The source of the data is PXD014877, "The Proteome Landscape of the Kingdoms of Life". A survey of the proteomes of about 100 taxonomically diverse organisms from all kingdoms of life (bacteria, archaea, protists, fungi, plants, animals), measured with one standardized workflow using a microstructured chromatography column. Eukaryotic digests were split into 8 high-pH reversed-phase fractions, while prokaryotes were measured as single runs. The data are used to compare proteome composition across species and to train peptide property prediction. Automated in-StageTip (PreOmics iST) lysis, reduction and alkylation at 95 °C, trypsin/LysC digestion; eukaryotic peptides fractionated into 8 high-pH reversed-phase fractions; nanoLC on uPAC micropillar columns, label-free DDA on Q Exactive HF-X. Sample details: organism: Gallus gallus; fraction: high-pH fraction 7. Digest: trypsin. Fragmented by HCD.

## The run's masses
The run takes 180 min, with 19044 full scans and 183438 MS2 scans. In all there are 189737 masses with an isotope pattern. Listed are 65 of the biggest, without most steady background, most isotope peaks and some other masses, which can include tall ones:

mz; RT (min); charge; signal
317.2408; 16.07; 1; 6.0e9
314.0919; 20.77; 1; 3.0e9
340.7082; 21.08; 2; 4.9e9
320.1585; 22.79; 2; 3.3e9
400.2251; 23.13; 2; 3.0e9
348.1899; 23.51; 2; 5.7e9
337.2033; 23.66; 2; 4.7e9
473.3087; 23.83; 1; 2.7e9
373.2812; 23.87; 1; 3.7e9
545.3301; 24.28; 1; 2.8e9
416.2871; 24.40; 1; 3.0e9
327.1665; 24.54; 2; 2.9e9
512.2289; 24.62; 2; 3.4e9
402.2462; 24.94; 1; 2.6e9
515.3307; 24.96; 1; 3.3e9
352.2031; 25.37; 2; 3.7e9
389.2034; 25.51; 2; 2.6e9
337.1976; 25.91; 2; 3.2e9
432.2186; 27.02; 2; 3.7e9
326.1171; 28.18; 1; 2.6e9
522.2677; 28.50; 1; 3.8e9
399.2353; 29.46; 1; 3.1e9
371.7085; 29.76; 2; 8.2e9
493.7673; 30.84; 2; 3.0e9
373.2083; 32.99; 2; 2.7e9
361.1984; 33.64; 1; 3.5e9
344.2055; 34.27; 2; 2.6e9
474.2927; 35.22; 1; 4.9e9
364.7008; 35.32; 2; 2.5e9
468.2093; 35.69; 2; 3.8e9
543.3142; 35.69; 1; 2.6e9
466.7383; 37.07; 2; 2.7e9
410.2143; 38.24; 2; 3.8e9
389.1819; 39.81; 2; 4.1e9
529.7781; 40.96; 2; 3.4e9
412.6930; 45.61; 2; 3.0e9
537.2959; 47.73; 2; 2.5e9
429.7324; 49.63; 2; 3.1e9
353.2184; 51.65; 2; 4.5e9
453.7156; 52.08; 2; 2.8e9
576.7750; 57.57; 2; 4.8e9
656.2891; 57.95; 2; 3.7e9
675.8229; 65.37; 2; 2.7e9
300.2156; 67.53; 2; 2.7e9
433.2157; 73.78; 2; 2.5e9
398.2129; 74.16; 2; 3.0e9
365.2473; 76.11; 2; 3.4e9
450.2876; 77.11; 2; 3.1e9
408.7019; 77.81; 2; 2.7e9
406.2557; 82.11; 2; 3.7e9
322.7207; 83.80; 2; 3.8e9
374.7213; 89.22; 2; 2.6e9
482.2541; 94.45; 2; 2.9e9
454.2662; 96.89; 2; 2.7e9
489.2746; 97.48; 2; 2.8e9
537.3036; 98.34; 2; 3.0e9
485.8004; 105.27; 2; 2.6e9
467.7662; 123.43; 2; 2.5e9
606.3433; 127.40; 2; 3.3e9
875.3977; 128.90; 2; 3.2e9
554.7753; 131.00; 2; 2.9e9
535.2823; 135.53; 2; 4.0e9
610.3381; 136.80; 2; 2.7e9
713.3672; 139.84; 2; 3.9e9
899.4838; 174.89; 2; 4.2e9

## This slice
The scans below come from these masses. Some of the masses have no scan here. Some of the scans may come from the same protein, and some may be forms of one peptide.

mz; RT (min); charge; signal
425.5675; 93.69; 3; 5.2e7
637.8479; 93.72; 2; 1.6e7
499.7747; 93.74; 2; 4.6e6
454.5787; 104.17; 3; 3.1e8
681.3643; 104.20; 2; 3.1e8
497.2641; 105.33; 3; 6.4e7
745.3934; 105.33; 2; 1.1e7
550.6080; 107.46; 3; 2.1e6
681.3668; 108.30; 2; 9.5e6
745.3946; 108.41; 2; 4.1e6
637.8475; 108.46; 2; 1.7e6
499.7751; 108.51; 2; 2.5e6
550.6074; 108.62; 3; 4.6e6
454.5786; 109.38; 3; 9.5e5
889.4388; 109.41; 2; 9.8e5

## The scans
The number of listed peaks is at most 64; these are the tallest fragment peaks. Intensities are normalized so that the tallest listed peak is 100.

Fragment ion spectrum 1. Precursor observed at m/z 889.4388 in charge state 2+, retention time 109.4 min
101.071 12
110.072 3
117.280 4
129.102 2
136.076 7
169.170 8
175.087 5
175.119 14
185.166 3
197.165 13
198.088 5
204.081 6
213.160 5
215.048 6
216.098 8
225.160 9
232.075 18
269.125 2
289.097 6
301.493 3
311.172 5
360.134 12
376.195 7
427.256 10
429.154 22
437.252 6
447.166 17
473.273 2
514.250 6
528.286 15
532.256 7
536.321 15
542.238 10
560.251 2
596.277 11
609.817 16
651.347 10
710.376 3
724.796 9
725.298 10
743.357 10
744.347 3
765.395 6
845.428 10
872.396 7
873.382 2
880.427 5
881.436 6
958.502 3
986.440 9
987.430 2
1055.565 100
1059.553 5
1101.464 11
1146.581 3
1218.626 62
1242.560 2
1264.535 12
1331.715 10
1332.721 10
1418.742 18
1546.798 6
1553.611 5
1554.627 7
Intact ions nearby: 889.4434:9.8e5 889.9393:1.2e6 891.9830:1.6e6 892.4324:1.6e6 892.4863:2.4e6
Proposed peptide: AC[Carbamidomethyl]QSIYPLH[Carbamidomethyl]DVYVR
Estimated confidence: high
Other possibilities: -
Identified fragments: 175.119 [y1], 437.252 [y3], 536.321 [y4], 651.347 [y5], 845.428 [y6], 1055.565 [y8], 528.286 [y8++], 1218.626 [y9], 609.817 [y9++], 1331.715 [y10], 1418.742 [y11], 1546.798 [y12], 232.075 [b2], 360.134 [b3], 447.166 [b4], 560.251 [b5], 1242.560 [b10], 765.395 [y12-NH3++], 429.154 [b4-H2O], 542.238 [b5-H2O], 204.081 [a2], 532.256 [a5], 880.427 [precursor-H2O++], 198.088 [internal QS-H2O], 216.098 [internal QS], 289.097 [internal C[Carbamidomethyl]Q], 101.071 [imm(Q)], 110.072 [imm(H)], 136.076 [imm(Y)], 1332.721 [y10 isotope]

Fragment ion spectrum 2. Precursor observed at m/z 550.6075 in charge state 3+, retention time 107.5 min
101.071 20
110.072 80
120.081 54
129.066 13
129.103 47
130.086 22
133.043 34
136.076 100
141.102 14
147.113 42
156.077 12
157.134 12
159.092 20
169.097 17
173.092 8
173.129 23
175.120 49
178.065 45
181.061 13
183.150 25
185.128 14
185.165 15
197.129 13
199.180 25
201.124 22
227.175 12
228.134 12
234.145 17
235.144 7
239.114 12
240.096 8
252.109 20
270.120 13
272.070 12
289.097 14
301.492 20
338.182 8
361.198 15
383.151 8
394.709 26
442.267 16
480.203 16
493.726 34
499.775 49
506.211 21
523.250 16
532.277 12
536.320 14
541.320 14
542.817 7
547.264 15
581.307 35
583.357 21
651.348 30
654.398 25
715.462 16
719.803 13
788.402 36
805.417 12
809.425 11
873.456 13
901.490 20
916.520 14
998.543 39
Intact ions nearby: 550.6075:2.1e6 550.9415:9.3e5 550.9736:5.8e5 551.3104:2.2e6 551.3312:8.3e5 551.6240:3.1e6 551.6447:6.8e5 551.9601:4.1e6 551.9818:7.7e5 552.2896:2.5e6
Compared with scan 1, the neutral mass is about 128.06 Da lighter. Recurring here: scan 1's y1, y4 and y5.
Proposed peptide: C[Carbamidomethyl]QSIYPLHDVYVR
Estimated confidence: very high
Other possibilities: -
Identified fragments: 175.120 [y1], 536.320 [y4], 651.348 [y5], 788.402 [y6], 394.709 [y6++], 901.490 [y7], 998.543 [y8], 499.775 [y8++], 581.307 [y9++], 289.097 [b2], 272.070 [b2-NH3], 133.043 [a1], 101.071 [imm(Q)], 110.072 [imm(H)], 136.076 [imm(Y)]

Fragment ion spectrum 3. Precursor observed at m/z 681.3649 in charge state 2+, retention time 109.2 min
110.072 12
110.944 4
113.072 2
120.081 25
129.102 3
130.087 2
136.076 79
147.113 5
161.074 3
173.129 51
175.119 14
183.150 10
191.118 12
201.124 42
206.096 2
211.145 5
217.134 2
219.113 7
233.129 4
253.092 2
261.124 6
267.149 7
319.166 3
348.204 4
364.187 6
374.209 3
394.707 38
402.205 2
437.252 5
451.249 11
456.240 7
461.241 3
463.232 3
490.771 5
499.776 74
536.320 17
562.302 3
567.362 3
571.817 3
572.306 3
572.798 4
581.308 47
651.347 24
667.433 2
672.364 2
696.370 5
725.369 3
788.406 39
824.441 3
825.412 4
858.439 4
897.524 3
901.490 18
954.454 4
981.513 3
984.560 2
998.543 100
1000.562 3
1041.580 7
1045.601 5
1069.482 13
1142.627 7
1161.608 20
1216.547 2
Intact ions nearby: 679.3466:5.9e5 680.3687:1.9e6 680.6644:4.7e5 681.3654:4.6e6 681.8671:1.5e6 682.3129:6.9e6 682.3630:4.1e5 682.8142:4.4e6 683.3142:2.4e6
Relative to scan 2, the neutral mass is about 288.09 Da lighter. Recurring here: that scan's y4, y5, y6, y6++, y7, y8, y8++ and y9++.
Proposed peptide: SIYPLHDVYVR
Estimated confidence: very high
Other possibilities: -
Identified fragments: 175.119 [y1], 437.252 [y3], 536.320 [y4], 651.347 [y5], 788.406 [y6], 394.707 [y6++], 901.490 [y7], 451.249 [y7++], 998.543 [y8], 499.776 [y8++], 1161.608 [y9], 581.308 [y9++], 201.124 [b2], 364.187 [b3], 461.241 [b4], 981.513 [y8-NH3], 490.771 [y8-H2O++], 572.306 [y9-H2O++], 572.798 [y9-NH3++], 173.129 [a2], 672.364 [precursor-H2O++], 183.150 [internal PL-CO], 211.145 [internal PL], 233.129 [internal YP-CO], 253.092 [internal HD], 261.124 [internal YP], 348.204 [internal PLH], 374.209 [internal IYP], 463.232 [internal PLHD], 562.302 [internal PLHDV], 110.072 [imm(H)], 136.076 [imm(Y)]

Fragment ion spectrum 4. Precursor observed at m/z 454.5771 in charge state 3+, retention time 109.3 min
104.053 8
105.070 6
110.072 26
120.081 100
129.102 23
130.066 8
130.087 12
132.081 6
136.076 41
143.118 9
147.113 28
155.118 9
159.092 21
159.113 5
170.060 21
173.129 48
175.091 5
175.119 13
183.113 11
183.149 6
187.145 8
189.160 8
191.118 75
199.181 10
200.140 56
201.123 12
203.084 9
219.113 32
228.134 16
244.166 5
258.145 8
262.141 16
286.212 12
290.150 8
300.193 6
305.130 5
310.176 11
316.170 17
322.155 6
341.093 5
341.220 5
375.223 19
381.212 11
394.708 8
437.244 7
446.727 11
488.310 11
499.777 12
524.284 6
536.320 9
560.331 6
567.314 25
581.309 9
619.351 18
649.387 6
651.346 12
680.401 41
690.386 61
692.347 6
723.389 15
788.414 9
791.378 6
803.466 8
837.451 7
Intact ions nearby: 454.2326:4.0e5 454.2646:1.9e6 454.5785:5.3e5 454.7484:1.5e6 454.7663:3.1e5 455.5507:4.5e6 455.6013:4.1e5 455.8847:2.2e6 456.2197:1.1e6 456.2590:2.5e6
Same neutral mass as scan 3, at another charge and at about the same time. Shared peaks include scan 3's b2, y1, y4, y5, y6, y6++, y8++ and y9++.
Proposed peptide: SIYPLHDVYVR
Estimated confidence: high
Other possibilities: -
Identified fragments: 175.119 [y1], 536.320 [y4], 651.346 [y5], 788.414 [y6], 394.708 [y6++], 499.777 [y8++], 581.309 [y9++], 201.123 [b2], 183.113 [b2-H2O], 173.129 [a2], 110.072 [imm(H)], 136.076 [imm(Y)]

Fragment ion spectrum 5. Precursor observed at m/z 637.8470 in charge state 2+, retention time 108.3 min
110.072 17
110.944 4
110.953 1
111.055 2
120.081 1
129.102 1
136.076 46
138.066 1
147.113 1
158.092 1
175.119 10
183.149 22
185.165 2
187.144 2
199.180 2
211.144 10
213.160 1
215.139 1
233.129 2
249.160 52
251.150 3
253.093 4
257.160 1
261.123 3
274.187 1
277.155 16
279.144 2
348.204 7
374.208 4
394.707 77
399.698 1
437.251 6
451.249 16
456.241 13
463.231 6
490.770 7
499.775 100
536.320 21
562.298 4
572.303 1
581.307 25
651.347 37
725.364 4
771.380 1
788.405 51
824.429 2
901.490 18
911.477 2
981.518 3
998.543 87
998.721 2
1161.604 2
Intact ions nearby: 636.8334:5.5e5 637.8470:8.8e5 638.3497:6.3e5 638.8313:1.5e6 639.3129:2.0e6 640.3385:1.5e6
Relative to scan 4, the neutral mass is about 87.03 Da lighter. The peaks in common include that scan's y1, y4, y5, y6, y6++, y8++ and y9++.
Proposed peptide: IYPLHDVYVR
Estimated confidence: very high
Other possibilities: -
Identified fragments: 175.119 [y1], 274.187 [y2], 437.251 [y3], 536.320 [y4], 651.347 [y5], 788.405 [y6], 394.707 [y6++], 901.490 [y7], 451.249 [y7++], 998.543 [y8], 499.775 [y8++], 1161.604 [y9], 581.307 [y9++], 277.155 [b2], 374.208 [b3], 158.092 [y1-NH3], 257.160 [y2-NH3], 771.380 [y6-NH3], 981.518 [y8-NH3], 490.770 [y8-H2O++], 572.303 [y9-H2O++], 249.160 [a2], 183.149 [internal PL-CO], 211.144 [internal PL], 233.129 [internal YP-CO], 251.150 [internal LH], 253.093 [internal HD], 261.123 [internal YP], 348.204 [internal PLH], 463.231 [internal PLHD], 562.298 [internal PLHDV], 725.364 [internal PLHDVY], 110.072 [imm(H)], 136.076 [imm(Y)]

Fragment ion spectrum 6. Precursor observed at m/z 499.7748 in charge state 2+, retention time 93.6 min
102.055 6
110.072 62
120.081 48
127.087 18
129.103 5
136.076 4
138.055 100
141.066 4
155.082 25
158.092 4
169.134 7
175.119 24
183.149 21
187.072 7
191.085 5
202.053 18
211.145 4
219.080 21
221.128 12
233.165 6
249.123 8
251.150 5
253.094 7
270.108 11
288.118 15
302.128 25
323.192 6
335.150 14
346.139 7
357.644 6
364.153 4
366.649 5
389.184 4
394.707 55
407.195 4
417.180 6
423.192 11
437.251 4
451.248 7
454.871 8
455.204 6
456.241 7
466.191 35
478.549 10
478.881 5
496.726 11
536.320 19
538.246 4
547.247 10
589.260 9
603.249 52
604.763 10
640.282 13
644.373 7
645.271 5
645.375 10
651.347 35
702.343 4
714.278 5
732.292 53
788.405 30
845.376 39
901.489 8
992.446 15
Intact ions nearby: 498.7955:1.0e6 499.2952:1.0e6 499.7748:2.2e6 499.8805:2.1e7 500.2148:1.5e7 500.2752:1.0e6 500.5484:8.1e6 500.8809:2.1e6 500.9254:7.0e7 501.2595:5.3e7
Compared with scan 5, this peptide measures about 276.14 Da lighter. Shared peaks include scan 5's y1, y3, y4, y5, y6, y6++, y7 and y7++.
Proposed peptide: PLHDVYVR
Estimated confidence: very high
Other possibilities: -
Identified fragments: 175.119 [y1], 437.251 [y3], 536.320 [y4], 651.347 [y5], 788.405 [y6], 394.707 [y6++], 901.489 [y7], 451.248 [y7++], 211.145 [b2], 158.092 [y1-NH3], 183.149 [a2], 110.072 [imm(H)], 136.076 [imm(Y)]

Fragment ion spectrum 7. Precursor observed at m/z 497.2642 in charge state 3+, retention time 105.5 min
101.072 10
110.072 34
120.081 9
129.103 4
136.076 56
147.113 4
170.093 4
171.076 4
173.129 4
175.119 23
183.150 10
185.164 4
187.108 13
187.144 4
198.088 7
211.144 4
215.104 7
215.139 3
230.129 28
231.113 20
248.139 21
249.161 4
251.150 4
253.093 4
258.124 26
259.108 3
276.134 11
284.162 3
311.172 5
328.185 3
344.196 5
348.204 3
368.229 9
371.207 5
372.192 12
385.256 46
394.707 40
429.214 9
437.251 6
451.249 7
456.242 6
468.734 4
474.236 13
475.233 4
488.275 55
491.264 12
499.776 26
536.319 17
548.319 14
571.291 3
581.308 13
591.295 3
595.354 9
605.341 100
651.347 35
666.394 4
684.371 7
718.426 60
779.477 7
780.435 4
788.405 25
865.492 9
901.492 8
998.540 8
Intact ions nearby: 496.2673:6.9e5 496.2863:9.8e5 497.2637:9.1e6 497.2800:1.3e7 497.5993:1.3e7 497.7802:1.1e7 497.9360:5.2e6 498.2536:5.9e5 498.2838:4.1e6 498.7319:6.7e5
Against scan 3, the neutral mass is about 128.06 Da heavier. Recurring here: that scan's y5, y6, y6++, y7, y7++, y8, y8++ and y9++.
Proposed peptide: QSIYPLHDVYVR
Estimated confidence: very high
Other possibilities: -
Identified fragments: 175.119 [y1], 437.251 [y3], 536.319 [y4], 651.347 [y5], 788.405 [y6], 394.707 [y6++], 901.492 [y7], 451.249 [y7++], 998.540 [y8], 499.776 [y8++], 581.308 [y9++], 198.088 [b2-H2O], 311.172 [b3-H2O], 474.236 [b4-H2O], 571.291 [b5-H2O], 684.371 [b6-H2O], 468.734 [b8-H2O++], 101.072 [a1], 491.264 [precursor-H2O+++], 348.204 [internal PLH], 110.072 [imm(H)], 136.076 [imm(Y)]

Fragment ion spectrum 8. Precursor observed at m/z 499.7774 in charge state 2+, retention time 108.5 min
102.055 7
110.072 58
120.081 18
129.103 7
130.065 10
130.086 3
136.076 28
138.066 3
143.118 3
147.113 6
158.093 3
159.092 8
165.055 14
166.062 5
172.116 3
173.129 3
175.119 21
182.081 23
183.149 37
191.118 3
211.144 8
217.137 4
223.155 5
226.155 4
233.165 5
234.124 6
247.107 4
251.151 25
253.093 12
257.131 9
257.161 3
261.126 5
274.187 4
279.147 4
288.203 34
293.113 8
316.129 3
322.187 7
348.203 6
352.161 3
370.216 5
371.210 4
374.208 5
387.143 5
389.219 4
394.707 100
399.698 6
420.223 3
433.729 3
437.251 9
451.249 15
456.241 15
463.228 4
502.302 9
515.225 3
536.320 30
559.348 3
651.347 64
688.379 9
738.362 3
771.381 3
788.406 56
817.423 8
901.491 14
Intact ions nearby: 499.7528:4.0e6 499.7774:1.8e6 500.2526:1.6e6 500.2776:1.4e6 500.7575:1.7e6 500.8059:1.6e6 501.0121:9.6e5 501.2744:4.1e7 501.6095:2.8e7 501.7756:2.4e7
The same precursor as scan 6, but 15 min later. Shared peaks include that scan's y1, y3, y4, y5, y6, y6++, y7 and y7++.
Proposed peptide: PLHDVYVR
Estimated confidence: high
Other possibilities: -
Identified fragments: 175.119 [y1], 274.187 [y2], 437.251 [y3], 536.320 [y4], 651.347 [y5], 788.406 [y6], 394.707 [y6++], 901.491 [y7], 451.249 [y7++], 211.144 [b2], 348.203 [b3], 463.228 [b4], 158.093 [y1-NH3], 257.161 [y2-NH3], 420.223 [y3-NH3], 771.381 [y6-NH3], 183.149 [a2], 223.155 [internal LH-CO], 251.151 [internal LH], 253.093 [internal HD], 352.161 [internal HDV], 515.225 [internal HDVY], 110.072 [imm(H)], 136.076 [imm(Y)]

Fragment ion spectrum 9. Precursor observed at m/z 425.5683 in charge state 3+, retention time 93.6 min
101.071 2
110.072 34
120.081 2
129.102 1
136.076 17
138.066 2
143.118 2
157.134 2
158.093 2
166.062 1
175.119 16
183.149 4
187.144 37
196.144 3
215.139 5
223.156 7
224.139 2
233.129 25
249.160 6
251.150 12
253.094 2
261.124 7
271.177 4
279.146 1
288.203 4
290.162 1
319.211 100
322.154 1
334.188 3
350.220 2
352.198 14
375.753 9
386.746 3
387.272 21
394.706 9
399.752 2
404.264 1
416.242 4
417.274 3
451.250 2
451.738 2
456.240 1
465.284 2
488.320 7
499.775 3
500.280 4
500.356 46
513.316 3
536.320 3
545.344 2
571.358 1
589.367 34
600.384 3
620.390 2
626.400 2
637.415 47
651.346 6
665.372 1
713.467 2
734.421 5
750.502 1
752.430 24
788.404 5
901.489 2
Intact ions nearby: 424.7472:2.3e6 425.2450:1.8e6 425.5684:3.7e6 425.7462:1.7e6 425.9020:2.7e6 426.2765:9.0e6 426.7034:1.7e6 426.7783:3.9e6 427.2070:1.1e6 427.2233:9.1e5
Same neutral mass as scan 5, in a different charge state, but 15 min earlier. The peaks in common include that scan's y1, y4, y5, y6, y6++, y7, y7++ and y8++.
Proposed peptide: IYPLHDVYVR
Estimated confidence: high
Other possibilities: -
Identified fragments: 175.119 [y1], 536.320 [y4], 651.346 [y5], 788.404 [y6], 394.706 [y6++], 901.489 [y7], 451.250 [y7++], 499.775 [y8++], 158.093 [y1-NH3], 249.160 [a2], 110.072 [imm(H)], 136.076 [imm(Y)]

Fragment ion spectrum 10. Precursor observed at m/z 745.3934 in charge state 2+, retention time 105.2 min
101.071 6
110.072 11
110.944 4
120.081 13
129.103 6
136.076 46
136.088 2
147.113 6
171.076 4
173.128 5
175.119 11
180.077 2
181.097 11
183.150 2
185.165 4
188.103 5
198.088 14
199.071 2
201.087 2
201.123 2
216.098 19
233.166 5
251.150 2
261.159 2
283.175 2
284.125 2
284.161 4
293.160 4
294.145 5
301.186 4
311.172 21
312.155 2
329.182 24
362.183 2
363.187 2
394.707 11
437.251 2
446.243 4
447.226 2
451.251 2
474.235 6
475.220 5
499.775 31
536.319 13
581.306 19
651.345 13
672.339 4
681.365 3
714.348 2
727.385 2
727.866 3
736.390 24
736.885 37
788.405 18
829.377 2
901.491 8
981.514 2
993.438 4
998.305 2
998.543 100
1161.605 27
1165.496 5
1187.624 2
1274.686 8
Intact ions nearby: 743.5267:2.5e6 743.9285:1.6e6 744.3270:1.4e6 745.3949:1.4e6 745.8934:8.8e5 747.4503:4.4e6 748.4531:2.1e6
Same neutral mass as scan 7, in a different charge state and at about the same time. The peaks in common include scan 7's y5, y6, y6++, y7, y7++, y8, y8++ and y9++.
Proposed peptide: QSIYPLHDVYVR
Estimated confidence: very high
Other possibilities: -
Identified fragments: 175.119 [y1], 437.251 [y3], 536.319 [y4], 651.345 [y5], 788.405 [y6], 394.707 [y6++], 901.491 [y7], 451.251 [y7++], 998.543 [y8], 499.775 [y8++], 1161.605 [y9], 581.306 [y9++], 1274.686 [y10], 681.365 [y11++], 216.098 [b2], 329.182 [b3], 981.514 [y8-NH3], 198.088 [b2-H2O], 199.071 [b2-NH3], 311.172 [b3-H2O], 312.155 [b3-NH3], 474.235 [b4-H2O], 475.220 [b4-NH3], 101.071 [a1], 188.103 [a2], 301.186 [a3], 736.390 [precursor-H2O++], 736.885 [precursor-NH3++], 173.128 [internal SI-CO], 201.123 [internal SI], 251.150 [internal LH], 110.072 [imm(H)], 136.076 [imm(Y)]

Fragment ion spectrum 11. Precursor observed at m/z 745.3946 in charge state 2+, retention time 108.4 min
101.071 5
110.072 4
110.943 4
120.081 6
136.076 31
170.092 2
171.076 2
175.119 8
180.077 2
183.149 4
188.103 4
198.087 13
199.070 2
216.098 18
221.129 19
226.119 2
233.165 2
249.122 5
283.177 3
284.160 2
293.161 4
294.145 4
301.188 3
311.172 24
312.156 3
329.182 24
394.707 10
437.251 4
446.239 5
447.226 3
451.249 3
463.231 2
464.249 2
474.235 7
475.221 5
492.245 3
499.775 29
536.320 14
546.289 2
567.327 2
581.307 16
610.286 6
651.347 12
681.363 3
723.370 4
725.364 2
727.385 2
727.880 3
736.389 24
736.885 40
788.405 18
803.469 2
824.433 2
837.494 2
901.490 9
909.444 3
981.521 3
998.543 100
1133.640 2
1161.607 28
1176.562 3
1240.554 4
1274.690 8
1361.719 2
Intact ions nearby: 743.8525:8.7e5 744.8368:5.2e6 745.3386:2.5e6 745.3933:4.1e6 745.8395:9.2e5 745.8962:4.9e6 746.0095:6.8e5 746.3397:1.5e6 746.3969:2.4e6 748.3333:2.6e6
The same precursor as scan 10, but 3 min later. Recurring here: that scan's y7, y7++, y8, y8++, y9, y9++, y10 and y11++.
Proposed peptide: QSIYPLHDVYVR
Estimated confidence: very high
Other possibilities: -
Identified fragments: 175.119 [y1], 437.251 [y3], 536.320 [y4], 651.347 [y5], 788.405 [y6], 394.707 [y6++], 901.490 [y7], 451.249 [y7++], 998.543 [y8], 499.775 [y8++], 1161.607 [y9], 581.307 [y9++], 1274.690 [y10], 1361.719 [y11], 681.363 [y11++], 216.098 [b2], 329.182 [b3], 492.245 [b4], 981.521 [y8-NH3], 198.087 [b2-H2O], 199.070 [b2-NH3], 311.172 [b3-H2O], 312.156 [b3-NH3], 474.235 [b4-H2O], 475.221 [b4-NH3], 101.071 [a1], 188.103 [a2], 301.188 [a3], 464.249 [a4], 736.389 [precursor-H2O++], 736.885 [precursor-NH3++], 463.231 [internal PLHD], 725.364 [internal PLHDVY], 110.072 [imm(H)], 136.076 [imm(Y)]

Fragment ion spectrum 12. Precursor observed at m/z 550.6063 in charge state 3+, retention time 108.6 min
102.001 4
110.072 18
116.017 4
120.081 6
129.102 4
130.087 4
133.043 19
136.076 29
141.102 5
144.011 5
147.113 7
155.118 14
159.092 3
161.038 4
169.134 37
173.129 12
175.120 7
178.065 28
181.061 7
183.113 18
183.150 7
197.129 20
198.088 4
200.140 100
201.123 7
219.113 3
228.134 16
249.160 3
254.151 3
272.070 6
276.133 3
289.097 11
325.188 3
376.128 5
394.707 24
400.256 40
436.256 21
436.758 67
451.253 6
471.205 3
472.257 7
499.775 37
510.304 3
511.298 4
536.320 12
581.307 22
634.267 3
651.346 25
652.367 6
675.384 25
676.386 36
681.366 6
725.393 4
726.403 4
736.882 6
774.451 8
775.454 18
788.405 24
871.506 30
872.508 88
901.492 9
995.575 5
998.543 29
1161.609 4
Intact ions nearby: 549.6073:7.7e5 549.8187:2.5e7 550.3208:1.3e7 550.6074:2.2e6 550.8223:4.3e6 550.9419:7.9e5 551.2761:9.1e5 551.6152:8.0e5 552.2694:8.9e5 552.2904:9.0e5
Same precursor as scan 2. Shared peaks include scan 2's y4, y5, y6, y6++, y7, y8, y8++ and y9++.
Proposed peptide: C[Carbamidomethyl]QSIYPLHDVYVR
Estimated confidence: very high
Other possibilities: -
Identified fragments: 175.120 [y1], 536.320 [y4], 651.346 [y5], 788.405 [y6], 394.707 [y6++], 901.492 [y7], 451.253 [y7++], 998.543 [y8], 499.775 [y8++], 1161.609 [y9], 581.307 [y9++], 681.366 [y11++], 289.097 [b2], 376.128 [b3], 736.882 [y12-NH3++], 272.070 [b2-NH3], 471.205 [b4-H2O], 634.267 [b5-H2O], 133.043 [a1], 110.072 [imm(H)], 136.076 [imm(Y)]

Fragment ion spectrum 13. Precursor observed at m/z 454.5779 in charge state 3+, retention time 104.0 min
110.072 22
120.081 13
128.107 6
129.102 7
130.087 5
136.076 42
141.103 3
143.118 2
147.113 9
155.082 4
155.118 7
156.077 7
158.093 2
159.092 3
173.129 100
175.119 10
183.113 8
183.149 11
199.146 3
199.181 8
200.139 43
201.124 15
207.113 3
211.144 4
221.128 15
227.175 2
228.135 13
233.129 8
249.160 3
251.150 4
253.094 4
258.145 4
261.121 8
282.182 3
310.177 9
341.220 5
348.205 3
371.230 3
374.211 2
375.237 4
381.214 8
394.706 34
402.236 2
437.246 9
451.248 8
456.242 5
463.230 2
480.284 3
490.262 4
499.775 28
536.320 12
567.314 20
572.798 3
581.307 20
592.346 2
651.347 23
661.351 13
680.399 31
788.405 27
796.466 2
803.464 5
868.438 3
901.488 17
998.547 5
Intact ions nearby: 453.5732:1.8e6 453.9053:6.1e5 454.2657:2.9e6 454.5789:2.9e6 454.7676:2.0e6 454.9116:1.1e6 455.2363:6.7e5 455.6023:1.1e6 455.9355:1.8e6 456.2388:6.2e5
Same precursor as scan 4, but 5 min earlier. The peaks in common include that scan's b2, y1, y4, y5, y6, y6++, y8++ and y9++.
Proposed peptide: SIYPLHDVYVR
Estimated confidence: very high
Other possibilities: -
Identified fragments: 175.119 [y1], 437.246 [y3], 536.320 [y4], 651.347 [y5], 788.405 [y6], 394.706 [y6++], 901.488 [y7], 451.248 [y7++], 998.547 [y8], 499.775 [y8++], 581.307 [y9++], 201.124 [b2], 158.093 [y1-NH3], 572.798 [y9-NH3++], 183.113 [b2-H2O], 173.129 [a2], 183.149 [internal PL-CO], 211.144 [internal PL], 251.150 [internal LH], 253.094 [internal HD], 348.205 [internal PLH], 374.211 [internal IYP], 463.230 [internal PLHD], 110.072 [imm(H)], 136.076 [imm(Y)]

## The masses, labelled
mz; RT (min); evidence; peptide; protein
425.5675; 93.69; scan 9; IYPLHDVYVR; RPS3A
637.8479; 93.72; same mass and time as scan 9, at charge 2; IYPLHDVYVR; RPS3A
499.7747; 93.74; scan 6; PLHDVYVR; RPS3A
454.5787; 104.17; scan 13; SIYPLHDVYVR; RPS3A
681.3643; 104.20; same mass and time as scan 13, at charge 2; SIYPLHDVYVR; RPS3A
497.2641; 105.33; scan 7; QSIYPLHDVYVR; RPS3A
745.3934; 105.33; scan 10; QSIYPLHDVYVR; RPS3A
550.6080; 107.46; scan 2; C[Carbamidomethyl]QSIYPLHDVYVR; RPS3A
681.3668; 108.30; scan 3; SIYPLHDVYVR; RPS3A
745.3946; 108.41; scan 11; QSIYPLHDVYVR; RPS3A
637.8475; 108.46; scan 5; IYPLHDVYVR; RPS3A
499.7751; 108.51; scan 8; PLHDVYVR; RPS3A
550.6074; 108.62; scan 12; C[Carbamidomethyl]QSIYPLHDVYVR; RPS3A
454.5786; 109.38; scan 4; SIYPLHDVYVR; RPS3A
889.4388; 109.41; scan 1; AC[Carbamidomethyl]QSIYPLH[Carbamidomethyl]DVYVR; RPS3A

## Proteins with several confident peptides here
- Scans 1, 2, 3, 4, 5, 6, 7, 8, 9, 10, 11, 12 and 13: 6 peptides of Small ribosomal subunit protein eS1 (RPS3A, A0A8V0XXX0). These scans cover residues 200-213 of its 294 residues.